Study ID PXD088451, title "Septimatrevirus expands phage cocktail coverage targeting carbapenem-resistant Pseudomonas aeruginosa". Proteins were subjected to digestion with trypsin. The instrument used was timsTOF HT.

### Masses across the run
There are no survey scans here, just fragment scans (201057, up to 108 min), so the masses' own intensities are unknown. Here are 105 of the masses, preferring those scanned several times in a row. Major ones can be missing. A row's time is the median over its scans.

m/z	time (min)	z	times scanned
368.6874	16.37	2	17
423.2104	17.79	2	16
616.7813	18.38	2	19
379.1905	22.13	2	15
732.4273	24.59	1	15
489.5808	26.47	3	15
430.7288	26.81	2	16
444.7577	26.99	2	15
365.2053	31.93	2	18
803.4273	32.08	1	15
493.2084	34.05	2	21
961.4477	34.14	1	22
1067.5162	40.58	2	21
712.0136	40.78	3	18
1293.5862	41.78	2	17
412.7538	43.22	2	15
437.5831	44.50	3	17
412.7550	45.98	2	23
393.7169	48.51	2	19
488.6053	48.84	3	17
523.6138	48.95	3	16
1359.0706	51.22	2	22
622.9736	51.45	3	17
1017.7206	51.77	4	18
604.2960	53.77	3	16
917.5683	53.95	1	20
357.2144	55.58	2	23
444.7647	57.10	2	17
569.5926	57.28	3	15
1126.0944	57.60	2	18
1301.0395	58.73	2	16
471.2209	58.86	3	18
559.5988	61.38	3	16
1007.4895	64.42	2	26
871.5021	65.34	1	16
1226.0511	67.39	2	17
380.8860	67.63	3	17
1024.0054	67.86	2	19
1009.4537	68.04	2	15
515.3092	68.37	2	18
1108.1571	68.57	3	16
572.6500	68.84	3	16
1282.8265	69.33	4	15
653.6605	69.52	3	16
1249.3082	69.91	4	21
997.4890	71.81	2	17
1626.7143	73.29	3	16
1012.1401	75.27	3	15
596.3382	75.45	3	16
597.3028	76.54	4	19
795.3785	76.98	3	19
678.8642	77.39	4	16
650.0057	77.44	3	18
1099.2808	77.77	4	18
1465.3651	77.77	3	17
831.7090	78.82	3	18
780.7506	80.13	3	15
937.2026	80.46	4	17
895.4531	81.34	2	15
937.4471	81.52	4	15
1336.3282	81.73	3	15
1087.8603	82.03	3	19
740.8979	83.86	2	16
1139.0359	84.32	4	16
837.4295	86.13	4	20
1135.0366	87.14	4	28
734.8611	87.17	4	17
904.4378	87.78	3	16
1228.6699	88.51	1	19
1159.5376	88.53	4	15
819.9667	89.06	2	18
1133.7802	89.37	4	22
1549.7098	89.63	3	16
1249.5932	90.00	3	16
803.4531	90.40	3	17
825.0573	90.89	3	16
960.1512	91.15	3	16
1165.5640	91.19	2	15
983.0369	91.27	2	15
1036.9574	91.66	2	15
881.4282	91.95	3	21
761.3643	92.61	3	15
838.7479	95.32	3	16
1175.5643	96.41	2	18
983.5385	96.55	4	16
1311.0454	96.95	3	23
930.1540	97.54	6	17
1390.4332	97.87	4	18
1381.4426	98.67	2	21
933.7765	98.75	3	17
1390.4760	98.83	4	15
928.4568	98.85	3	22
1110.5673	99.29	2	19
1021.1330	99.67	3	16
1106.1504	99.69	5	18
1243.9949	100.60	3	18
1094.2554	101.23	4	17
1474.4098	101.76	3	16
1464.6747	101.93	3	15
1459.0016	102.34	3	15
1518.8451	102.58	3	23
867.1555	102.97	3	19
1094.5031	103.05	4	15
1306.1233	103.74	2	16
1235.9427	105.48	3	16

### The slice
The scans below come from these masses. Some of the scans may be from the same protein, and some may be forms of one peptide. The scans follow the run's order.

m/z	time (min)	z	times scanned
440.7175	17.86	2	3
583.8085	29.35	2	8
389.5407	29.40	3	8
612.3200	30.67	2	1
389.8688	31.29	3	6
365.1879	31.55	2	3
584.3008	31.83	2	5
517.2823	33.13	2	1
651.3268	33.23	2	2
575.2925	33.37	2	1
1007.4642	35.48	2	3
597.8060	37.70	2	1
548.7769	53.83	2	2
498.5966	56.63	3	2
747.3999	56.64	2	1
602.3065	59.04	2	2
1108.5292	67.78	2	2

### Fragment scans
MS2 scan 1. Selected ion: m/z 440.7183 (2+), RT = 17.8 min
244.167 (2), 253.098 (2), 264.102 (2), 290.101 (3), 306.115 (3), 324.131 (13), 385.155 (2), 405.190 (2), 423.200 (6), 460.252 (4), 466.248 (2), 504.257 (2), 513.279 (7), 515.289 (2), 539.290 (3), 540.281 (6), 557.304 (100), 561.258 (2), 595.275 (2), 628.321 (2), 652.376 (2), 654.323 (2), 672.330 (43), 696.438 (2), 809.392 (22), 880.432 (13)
Rank 1: AHDPSTPR
Match probability: 0.99
Marked peaks: 460.252 y(4)+ | 557.304 y(5)+ | 672.330 y(6)+ | 809.392 y(7)+ | 324.131 b(3)+ | 539.290 y(5)-H2O+ | 540.281 y(5)-NH3+ | 654.323 y(6)-H2O+ | 880.432 p+

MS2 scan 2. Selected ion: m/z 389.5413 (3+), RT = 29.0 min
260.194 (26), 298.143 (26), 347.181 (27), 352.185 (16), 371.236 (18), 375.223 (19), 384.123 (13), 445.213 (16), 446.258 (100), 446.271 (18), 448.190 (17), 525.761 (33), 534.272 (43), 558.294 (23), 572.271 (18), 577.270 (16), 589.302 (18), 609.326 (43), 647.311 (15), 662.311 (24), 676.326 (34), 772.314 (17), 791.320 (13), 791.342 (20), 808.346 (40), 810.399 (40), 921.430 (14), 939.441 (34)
Rank 1: VKENSYADIK
Match probability: 0.99
Marked peaks: 260.194 y(2)+ | 375.223 y(3)+ | 446.258 y(4)+ | 609.326 y(5)+ | 810.399 y(7)+ | 939.441 y(8)+ | 534.272 y(9)++ | 558.294 b(5)+ | 921.430 y(8)-H2O+ | 525.761 y(9)-NH3++ | 445.213 b(8)-H2O++

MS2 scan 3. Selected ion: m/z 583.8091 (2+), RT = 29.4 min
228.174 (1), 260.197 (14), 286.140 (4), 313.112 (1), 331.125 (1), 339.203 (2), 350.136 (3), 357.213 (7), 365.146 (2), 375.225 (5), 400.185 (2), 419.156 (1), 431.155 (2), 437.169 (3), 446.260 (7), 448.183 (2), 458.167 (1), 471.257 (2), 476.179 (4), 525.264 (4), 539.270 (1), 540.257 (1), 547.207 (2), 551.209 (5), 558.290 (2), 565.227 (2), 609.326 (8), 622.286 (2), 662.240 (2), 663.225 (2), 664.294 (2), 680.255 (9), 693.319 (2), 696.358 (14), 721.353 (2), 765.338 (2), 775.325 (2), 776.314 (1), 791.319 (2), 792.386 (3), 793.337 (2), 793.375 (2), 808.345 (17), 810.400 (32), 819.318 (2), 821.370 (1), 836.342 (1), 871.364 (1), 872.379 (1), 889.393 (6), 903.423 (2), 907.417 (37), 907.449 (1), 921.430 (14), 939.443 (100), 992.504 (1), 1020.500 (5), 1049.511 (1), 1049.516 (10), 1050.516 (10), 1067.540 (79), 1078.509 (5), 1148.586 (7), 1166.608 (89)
The same neutral mass as scan 2, at another charge and at about the same time. The peaks in common include scan 2's b(5)+, y(2)+, y(3)+, y(4)+, y(5)+, y(7)+ and y(8)+.
Rank 1: VKENSYADIK
Match probability: 0.99
Marked peaks: 260.197 y(2)+ | 375.225 y(3)+ | 446.260 y(4)+ | 609.326 y(5)+ | 696.358 y(6)+ | 810.400 y(7)+ | 939.443 y(8)+ | 1067.540 y(9)+ | 228.174 b(2)+ | 357.213 b(3)+ | 471.257 b(4)+ | 558.290 b(5)+ | 721.353 b(6)+ | 792.386 b(7)+ | 907.417 b(8)+ | 1020.500 b(9)+ | 793.375 y(7)-NH3+ | 921.430 y(8)-H2O+ | 1050.516 y(9)-NH3+ | 525.264 y(9)-H2O++ | 339.203 b(3)-H2O+ | 992.504 a(9)+ | 1166.608 p+ | 313.112 ENS-H2O internal | 331.125 ENS internal | 350.136 YAD internal | 365.146 NSY internal | 437.169 SYAD internal

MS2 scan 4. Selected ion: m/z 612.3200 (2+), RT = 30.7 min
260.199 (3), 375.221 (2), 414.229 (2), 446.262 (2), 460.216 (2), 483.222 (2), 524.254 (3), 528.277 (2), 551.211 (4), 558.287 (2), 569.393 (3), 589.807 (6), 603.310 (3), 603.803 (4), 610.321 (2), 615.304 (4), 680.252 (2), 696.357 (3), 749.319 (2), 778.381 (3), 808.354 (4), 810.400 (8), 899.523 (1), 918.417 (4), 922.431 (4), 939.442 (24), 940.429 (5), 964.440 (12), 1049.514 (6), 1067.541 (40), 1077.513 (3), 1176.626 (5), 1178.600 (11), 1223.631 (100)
Against scan 3, the neutral mass is about 57.02 Da heavier. The peaks in common include that scan's y(2)+, y(3)+, y(4)+, y(6)+, y(7)+, y(8)+ and y(9)+. Shifted by that mass: that scan's b(3)+ to 414.229, b(4)+ to 528.277, b(5)+ to 615.304, b(6)+ to 778.381, b(8)+ to 964.440.
Rank 1: (+57.02)-VKENSYADIK
Match probability: 0.70
Alternative assignments: VK(+57.02)ENSYADIK (confidence 0.15)
These differ only in where the modification sits.
Marked peaks (best match): 260.199 y(2)+ | 375.221 y(3)+ | 446.262 y(4)+ | 696.357 y(6)+ | 810.400 y(7)+ | 939.442 y(8)+ | 1067.541 y(9)+ | 414.229 b(3)+ | 528.277 b(4)+ | 615.304 b(5)+ | 778.381 b(6)+ | 964.440 b(8)+ | 1077.513 b(9)+ | 922.431 y(8)-NH3+ | 1049.514 y(9)-H2O+ | 603.310 p-H2O++ | 603.803 p-NH3++ | 1223.631 p+

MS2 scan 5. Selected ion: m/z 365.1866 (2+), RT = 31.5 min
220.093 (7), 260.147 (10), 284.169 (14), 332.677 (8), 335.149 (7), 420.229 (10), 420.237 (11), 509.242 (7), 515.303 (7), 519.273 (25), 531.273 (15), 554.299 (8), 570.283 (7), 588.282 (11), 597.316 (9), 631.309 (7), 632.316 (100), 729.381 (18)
Rank 1: no reliable match

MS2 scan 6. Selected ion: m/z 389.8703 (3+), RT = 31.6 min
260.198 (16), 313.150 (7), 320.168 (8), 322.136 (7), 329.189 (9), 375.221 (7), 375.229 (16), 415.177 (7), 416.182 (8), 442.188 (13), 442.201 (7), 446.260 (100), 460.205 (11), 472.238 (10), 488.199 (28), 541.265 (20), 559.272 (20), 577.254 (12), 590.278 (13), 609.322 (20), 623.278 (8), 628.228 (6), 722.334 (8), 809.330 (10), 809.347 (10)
Relative to scan 3, this peptide measures about 0.99 Da heavier. Shared peaks include scan 3's y(2)+, y(3)+, y(4)+ and y(5)+. Moved by the same mass: scan 3's b(4)+ to 472.238, b(5)+ to 559.272, b(6)+ to 722.334.
Rank 1: VKEN(+0.98)SYADIK
Match probability: 0.95
Marked peaks: 260.198 y(2)+ | 375.221 y(3)+ | 446.260 y(4)+ | 609.322 y(5)+ | 472.238 b(4)+ | 559.272 b(5)+ | 722.334 b(6)+ | 541.265 b(5)-H2O+ | 322.136 SYA internal | 460.205 KEN(+0.98)S internal

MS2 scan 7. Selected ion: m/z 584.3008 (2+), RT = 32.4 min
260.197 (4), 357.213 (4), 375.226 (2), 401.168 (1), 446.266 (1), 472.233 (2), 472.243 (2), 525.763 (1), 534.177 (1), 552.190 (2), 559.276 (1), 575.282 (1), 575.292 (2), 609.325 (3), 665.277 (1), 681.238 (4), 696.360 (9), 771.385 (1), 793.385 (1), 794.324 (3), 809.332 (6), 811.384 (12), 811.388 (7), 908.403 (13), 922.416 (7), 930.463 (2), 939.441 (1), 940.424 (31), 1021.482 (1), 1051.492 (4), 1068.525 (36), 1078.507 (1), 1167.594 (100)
Same neutral mass as scan 6, in a different charge state. The peaks in common include scan 6's b(4)+, b(5)+, y(2)+, y(3)+, y(4)+ and y(5)+.
Rank 1: VKEN(+0.98)SYADIK
Match probability: 0.99
Marked peaks: 260.197 y(2)+ | 375.226 y(3)+ | 446.266 y(4)+ | 609.325 y(5)+ | 696.360 y(6)+ | 811.384 y(7)+ | 940.424 y(8)+ | 1068.525 y(9)+ | 357.213 b(3)+ | 472.243 b(4)+ | 559.276 b(5)+ | 793.385 b(7)+ | 908.403 b(8)+ | 1021.482 b(9)+ | 922.416 y(8)-H2O+ | 1051.492 y(9)-NH3+ | 525.763 y(9)-H2O++ | 575.292 p-H2O++ | 1167.594 p+

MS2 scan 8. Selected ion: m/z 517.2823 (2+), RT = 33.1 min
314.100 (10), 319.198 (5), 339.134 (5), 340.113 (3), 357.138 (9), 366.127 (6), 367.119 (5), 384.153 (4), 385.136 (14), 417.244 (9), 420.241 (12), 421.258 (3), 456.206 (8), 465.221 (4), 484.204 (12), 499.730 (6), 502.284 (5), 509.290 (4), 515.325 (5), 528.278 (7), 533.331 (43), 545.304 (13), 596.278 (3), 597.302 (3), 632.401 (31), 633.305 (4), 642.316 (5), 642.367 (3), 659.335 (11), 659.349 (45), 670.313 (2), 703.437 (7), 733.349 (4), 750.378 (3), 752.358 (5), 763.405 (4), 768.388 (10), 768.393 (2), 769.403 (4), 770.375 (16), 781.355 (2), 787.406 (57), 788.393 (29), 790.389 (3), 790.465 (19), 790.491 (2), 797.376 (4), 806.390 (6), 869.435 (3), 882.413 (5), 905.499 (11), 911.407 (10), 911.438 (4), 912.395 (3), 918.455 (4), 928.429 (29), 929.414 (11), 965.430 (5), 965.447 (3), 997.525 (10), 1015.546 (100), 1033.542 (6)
Rank 1: QDSAVLTATK
Match probability: 0.99
Marked peaks: 319.198 y(3)+ | 420.241 y(4)+ | 533.331 y(5)+ | 632.401 y(6)+ | 703.437 y(7)+ | 790.465 y(8)+ | 905.499 y(9)+ | 515.325 y(5)-H2O+ | 314.100 b(3)-NH3+ | 384.153 b(4)-H2O+ | 385.136 b(4)-NH3+ | 484.204 b(5)-NH3+ | 768.388 b(8)-H2O+ | 869.435 b(9)-H2O+

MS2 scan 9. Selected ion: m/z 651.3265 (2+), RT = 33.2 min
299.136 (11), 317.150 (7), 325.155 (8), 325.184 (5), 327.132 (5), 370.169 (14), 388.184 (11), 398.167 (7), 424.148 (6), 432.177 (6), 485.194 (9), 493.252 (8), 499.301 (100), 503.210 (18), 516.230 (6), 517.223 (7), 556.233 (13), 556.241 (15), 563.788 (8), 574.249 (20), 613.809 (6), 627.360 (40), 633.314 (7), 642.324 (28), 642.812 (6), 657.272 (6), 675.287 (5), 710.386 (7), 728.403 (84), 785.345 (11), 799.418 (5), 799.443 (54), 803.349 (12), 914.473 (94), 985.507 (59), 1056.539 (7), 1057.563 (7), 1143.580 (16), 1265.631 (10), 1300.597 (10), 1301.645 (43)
Rank 1: GTSAADATQPNLR
Match probability: 0.99
Marked peaks: 499.301 y(4)+ | 627.360 y(5)+ | 728.403 y(6)+ | 799.443 y(7)+ | 914.473 y(8)+ | 985.507 y(9)+ | 493.252 y(9)++ | 1056.539 y(10)+ | 1143.580 y(11)+ | 317.150 b(4)+ | 388.184 b(5)+ | 503.210 b(6)+ | 574.249 b(7)+ | 675.287 b(8)+ | 803.349 b(9)+ | 710.386 y(6)-H2O+ | 563.788 y(11)-NH3++ | 613.809 y(12)-H2O++ | 299.136 b(4)-H2O+ | 370.169 b(5)-H2O+ | 485.194 b(6)-H2O+ | 556.233 b(7)-H2O+ | 785.345 b(9)-H2O+ | 642.324 p-H2O++ | 642.812 p-NH3++ | 1301.645 p+

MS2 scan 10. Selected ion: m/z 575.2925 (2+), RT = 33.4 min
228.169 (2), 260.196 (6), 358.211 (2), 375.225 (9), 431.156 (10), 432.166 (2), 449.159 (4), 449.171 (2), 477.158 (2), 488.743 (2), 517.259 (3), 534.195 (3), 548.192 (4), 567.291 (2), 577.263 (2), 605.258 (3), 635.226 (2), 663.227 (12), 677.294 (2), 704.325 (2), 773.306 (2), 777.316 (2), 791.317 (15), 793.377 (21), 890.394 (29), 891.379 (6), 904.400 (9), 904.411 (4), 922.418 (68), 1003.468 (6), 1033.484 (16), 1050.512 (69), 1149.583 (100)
Relative to scan 2, this peptide measures about 17.03 Da lighter. Shared peaks include that scan's y(2)+ and y(3)+. Moved by the same mass: that scan's y(7)+ to 793.377, y(8)+ to 922.418.
Rank 1: VKEN(-17.03)SYADIK
Match probability: 0.70
Marked peaks: 260.196 y(2)+ | 375.225 y(3)+ | 793.377 y(7)+ | 922.418 y(8)+ | 1050.512 y(9)+ | 228.169 b(2)+ | 704.325 b(6)+ | 890.394 b(8)+ | 1003.468 b(9)+ | 904.400 y(8)-H2O+ | 1033.484 y(9)-NH3+ | 1149.583 p+

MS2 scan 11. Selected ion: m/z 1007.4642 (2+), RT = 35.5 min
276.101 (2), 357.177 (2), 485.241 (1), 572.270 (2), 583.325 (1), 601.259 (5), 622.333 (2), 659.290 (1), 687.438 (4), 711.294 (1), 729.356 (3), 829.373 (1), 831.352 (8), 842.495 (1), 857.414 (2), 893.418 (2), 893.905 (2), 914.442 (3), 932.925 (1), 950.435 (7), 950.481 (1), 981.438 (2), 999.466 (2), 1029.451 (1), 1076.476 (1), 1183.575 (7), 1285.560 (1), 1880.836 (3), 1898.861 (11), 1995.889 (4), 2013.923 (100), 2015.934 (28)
Rank 1: VEQQSSGDPTAGQKPVEC(+57.02)P
Match probability: 0.99
Marked peaks: 276.101 y(2)+ | 601.259 y(5)+ | 729.356 y(6)+ | 857.414 y(7)+ | 914.442 y(8)+ | 1183.575 y(11)+ | 829.373 y(16)++ | 893.418 y(17)++ | 357.177 b(3)+ | 485.241 b(4)+ | 572.270 b(5)+ | 659.290 b(6)+ | 831.352 b(8)+ | 1029.451 b(10)+ | 1285.560 b(13)+ | 1898.861 b(18)+ | 1880.836 b(18)-H2O+ | 2013.923 p+

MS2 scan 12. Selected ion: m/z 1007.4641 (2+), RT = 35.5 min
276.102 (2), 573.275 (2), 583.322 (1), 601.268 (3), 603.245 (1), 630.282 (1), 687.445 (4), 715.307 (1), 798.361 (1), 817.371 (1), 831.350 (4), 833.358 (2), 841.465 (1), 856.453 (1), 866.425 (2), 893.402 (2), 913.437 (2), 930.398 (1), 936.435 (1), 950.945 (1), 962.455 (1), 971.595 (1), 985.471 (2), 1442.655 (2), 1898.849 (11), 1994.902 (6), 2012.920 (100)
Same precursor as scan 11 and at about the same time. Recurring here: that scan's b(8)+, b(18)+, y(2)+, y(5)+ and y(17)++.
Rank 1: VEQQSSGDPTAGQKPVEC(+57.02)P
Match probability: 0.90
Marked peaks: 276.102 y(2)+ | 601.268 y(5)+ | 985.471 y(9)+ | 1442.655 y(14)+ | 893.402 y(17)++ | 831.350 b(8)+ | 1898.849 b(18)+

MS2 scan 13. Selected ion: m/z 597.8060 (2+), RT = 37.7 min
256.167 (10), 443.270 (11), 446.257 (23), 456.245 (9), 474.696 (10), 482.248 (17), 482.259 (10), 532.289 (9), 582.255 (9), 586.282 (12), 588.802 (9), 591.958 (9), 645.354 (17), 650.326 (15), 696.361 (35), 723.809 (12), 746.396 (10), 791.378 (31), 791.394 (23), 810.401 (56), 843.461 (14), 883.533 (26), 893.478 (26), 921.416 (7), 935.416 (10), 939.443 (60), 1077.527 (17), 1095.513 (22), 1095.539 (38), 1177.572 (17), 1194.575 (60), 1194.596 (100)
Against scan 3, this peptide measures about 27.99 Da heavier. The peaks in common include that scan's y(4)+, y(6)+, y(7)+ and y(8)+. Moved by the same mass: that scan's b(2)+ to 256.167, b(5)+ to 586.282, b(8)+ to 935.416, y(9)+ to 1095.539.
Rank 1: VK(+27.99)ENSYADIK
Match probability: 0.85
Marked peaks: 446.257 y(4)+ | 696.361 y(6)+ | 810.401 y(7)+ | 939.443 y(8)+ | 1095.539 y(9)+ | 256.167 b(2)+ | 586.282 b(5)+ | 935.416 b(8)+ | 921.416 y(8)-H2O+ | 1077.527 y(9)-H2O+ | 588.802 p-H2O++ | 1194.596 p+

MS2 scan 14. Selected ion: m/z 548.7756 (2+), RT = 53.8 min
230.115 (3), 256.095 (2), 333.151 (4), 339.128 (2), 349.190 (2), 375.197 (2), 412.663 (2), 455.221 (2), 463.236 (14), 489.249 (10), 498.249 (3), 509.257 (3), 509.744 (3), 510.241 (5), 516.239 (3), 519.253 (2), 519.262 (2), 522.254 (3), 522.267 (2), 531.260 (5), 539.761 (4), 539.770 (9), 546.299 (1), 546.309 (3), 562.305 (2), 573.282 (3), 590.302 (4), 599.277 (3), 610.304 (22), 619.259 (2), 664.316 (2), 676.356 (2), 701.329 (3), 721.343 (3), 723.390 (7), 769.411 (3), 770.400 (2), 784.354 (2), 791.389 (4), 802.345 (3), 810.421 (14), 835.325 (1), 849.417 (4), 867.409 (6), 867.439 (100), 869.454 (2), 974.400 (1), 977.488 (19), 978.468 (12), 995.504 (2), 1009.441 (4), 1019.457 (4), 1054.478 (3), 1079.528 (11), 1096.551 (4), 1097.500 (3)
Rank 1: TQGSLFNAMK
Match probability: 0.99
Marked peaks: 349.190 y(3)+ | 463.236 y(4)+ | 610.304 y(5)+ | 723.390 y(6)+ | 810.421 y(7)+ | 867.439 y(8)+ | 995.504 y(9)+ | 498.249 y(9)++ | 230.115 b(2)+ | 977.488 y(9)-H2O+ | 978.468 y(9)-NH3+ | 489.249 y(9)-H2O++ | 539.770 p-H2O++ | 1096.551 p+

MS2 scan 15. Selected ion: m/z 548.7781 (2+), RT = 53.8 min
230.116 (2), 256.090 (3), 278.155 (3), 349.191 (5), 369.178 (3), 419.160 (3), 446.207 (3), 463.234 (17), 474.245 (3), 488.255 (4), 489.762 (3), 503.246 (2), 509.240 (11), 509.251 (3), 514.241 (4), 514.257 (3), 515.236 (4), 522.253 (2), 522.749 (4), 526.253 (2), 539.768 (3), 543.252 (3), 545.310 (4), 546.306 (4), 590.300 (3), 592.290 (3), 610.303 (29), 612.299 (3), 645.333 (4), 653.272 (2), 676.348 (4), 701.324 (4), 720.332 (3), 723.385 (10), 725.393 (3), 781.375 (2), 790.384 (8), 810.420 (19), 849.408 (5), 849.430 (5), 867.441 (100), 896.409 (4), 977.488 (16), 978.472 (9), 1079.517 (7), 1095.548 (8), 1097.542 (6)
Same precursor as scan 14 and at about the same time. Recurring here: scan 14's b(2)+, y(3)+, y(4)+, y(5)+, y(6)+, y(7)+ and y(8)+.
Rank 1: TQGSLFNAMK
Match probability: 0.99
Marked peaks: 278.155 y(2)+ | 349.191 y(3)+ | 463.234 y(4)+ | 610.303 y(5)+ | 723.385 y(6)+ | 810.420 y(7)+ | 867.441 y(8)+ | 230.116 b(2)+ | 446.207 y(4)-NH3+ | 849.430 y(8)-H2O+ | 977.488 y(9)-H2O+ | 978.472 y(9)-NH3+ | 539.768 p-H2O++

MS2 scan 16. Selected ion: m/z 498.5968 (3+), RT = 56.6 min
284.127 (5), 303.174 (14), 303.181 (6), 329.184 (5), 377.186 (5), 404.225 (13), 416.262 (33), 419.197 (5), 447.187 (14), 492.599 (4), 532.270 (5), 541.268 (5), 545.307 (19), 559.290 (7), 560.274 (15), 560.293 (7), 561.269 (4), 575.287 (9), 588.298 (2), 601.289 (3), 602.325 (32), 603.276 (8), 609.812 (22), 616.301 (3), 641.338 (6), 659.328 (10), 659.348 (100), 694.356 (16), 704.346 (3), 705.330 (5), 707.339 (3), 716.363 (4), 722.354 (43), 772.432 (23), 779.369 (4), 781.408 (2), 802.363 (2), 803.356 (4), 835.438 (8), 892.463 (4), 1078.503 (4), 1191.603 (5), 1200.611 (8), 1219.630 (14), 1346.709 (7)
Rank 1: FKPGEYLGGELAGR
Match probability: 0.99
Marked peaks: 303.174 y(3)+ | 416.262 y(4)+ | 545.307 y(5)+ | 602.325 y(6)+ | 659.348 y(7)+ | 772.432 y(8)+ | 609.812 y(12)++ | 1346.709 y(13)+ | 559.290 b(5)+ | 722.354 b(6)+ | 835.438 b(7)+ | 892.463 b(8)+ | 1191.603 b(11)+ | 641.338 y(7)-H2O+ | 1200.611 y(12)-H2O+ | 601.289 y(12)-NH3++ | 704.346 b(6)-H2O+ | 705.330 b(6)-NH3+ | 694.356 a(6)+ | 492.599 p-H2O+++ | 447.187 PGEY internal | 560.274 PGEYL internal

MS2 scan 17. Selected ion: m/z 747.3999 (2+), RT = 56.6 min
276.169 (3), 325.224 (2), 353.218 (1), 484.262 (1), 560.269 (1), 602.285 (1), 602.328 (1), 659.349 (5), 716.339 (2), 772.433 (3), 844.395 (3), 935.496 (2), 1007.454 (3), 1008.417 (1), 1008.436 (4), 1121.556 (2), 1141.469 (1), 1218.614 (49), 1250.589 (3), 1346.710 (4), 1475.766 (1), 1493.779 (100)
The same neutral mass as scan 16, at another charge and at about the same time. The peaks in common include that scan's y(6)+, y(7)+, y(8)+ and y(13)+.
Rank 1: FKPGEYLGGELAGR
Match probability: 0.90
Marked peaks: 602.328 y(6)+ | 659.349 y(7)+ | 772.433 y(8)+ | 935.496 y(9)+ | 1121.556 y(11)+ | 1218.614 y(12)+ | 1346.710 y(13)+ | 276.169 b(2)+ | 1493.779 p+ | 560.269 PGEYL internal

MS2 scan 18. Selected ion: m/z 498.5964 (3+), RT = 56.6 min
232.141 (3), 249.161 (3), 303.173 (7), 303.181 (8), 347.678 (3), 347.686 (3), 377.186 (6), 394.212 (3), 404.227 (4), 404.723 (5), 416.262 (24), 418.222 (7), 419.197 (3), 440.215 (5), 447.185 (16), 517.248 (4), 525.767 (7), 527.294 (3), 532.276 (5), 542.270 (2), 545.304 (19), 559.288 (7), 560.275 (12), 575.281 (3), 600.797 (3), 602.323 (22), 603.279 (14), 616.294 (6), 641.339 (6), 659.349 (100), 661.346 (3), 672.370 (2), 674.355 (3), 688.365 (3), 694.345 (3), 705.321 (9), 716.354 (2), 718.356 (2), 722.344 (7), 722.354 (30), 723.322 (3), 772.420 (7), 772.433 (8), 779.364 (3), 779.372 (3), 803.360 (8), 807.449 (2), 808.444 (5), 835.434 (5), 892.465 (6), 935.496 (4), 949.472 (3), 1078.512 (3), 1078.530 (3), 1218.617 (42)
The same precursor as scan 16 and at about the same time. Shared peaks include that scan's b(7)+, b(8)+, y(3)+, y(4)+, y(5)+, y(6)+, y(7)+ and y(8)+.
Rank 1: FKPGEYLGGELAGR
Match probability: 0.99
Marked peaks: 232.141 y(2)+ | 303.181 y(3)+ | 416.262 y(4)+ | 545.304 y(5)+ | 602.323 y(6)+ | 659.349 y(7)+ | 772.433 y(8)+ | 935.496 y(9)+ | 1218.617 y(12)+ | 559.288 b(5)+ | 722.354 b(6)+ | 835.434 b(7)+ | 418.222 b(7)++ | 892.465 b(8)+ | 949.472 b(9)+ | 1078.512 b(10)+ | 527.294 y(5)-H2O+ | 641.339 y(7)-H2O+ | 600.797 y(12)-H2O++ | 542.270 b(5)-NH3+ | 705.321 b(6)-NH3+ | 447.185 PGEY internal | 560.275 PGEYL internal

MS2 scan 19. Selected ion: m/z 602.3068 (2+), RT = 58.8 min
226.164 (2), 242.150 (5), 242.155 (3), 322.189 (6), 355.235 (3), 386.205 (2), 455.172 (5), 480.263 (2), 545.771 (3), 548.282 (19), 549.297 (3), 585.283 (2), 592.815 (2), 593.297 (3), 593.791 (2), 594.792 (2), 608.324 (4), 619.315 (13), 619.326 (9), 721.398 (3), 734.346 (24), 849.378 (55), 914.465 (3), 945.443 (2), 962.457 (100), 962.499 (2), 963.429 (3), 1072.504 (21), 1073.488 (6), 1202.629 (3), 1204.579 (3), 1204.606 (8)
Rank 1: LQLDDAPEFR
Match probability: 0.99
Marked peaks: 322.189 y(2)+ | 548.282 y(4)+ | 619.315 y(5)+ | 734.346 y(6)+ | 849.378 y(7)+ | 962.457 y(8)+ | 545.771 y(9)++ | 242.150 b(2)+ | 355.235 b(3)+ | 585.283 b(5)+ | 945.443 y(8)-NH3+ | 1072.504 y(9)-H2O+ | 1073.488 y(9)-NH3+ | 593.297 p-H2O++ | 593.791 p-NH3++

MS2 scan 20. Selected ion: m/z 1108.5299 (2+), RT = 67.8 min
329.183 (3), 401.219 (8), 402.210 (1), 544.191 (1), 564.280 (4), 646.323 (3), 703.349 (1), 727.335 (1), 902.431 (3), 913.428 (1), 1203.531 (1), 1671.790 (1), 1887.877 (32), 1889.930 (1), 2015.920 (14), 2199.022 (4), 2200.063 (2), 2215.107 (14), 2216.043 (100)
Rank 1: TVQPGYGAQLSNSWYYPER
Match probability: 0.99
Marked peaks: 401.219 y(3)+ | 564.280 y(4)+ | 727.335 y(5)+ | 913.428 y(6)+ | 1887.877 y(16)+ | 2015.920 y(17)+ | 329.183 b(3)+ | 646.323 b(6)+ | 703.349 b(7)+ | 902.431 b(9)+ | 2216.043 p+

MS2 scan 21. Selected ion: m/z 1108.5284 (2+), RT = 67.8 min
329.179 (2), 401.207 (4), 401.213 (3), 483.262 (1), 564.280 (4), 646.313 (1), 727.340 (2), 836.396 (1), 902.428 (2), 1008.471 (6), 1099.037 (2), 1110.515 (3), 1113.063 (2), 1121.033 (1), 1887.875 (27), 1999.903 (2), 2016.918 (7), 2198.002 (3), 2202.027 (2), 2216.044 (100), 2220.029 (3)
The same precursor as scan 20 and at about the same time. The peaks in common include that scan's b(3)+, b(6)+, b(9)+, y(3)+, y(4)+, y(5)+ and y(16)+.
Rank 1: TVQPGYGAQLSNSWYYPER
Match probability: 0.90
Marked peaks: 401.213 y(3)+ | 564.280 y(4)+ | 727.340 y(5)+ | 1887.875 y(16)+ | 1008.471 y(17)++ | 329.179 b(3)+ | 483.262 b(5)+ | 646.313 b(6)+ | 902.428 b(9)+ | 2216.044 p+

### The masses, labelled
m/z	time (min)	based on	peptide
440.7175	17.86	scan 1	AHDPSTPR
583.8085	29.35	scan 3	VKENSYADIK
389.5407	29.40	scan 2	VKENSYADIK
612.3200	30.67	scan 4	(+57.02)-VKENSYADIK (site uncertain)
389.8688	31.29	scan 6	VKEN(+0.98)SYADIK
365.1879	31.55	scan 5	unlabelled
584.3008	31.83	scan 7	VKEN(+0.98)SYADIK
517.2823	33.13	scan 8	QDSAVLTATK
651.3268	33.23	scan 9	GTSAADATQPNLR
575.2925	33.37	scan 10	VKEN(-17.03)SYADIK (uncertain)
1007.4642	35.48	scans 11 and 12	VEQQSSGDPTAGQKPVEC(+57.02)P
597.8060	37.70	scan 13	VK(+27.99)ENSYADIK
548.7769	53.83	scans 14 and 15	TQGSLFNAMK
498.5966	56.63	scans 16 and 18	FKPGEYLGGELAGR
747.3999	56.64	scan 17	FKPGEYLGGELAGR
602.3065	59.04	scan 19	LQLDDAPEFR
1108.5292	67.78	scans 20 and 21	TVQPGYGAQLSNSWYYPER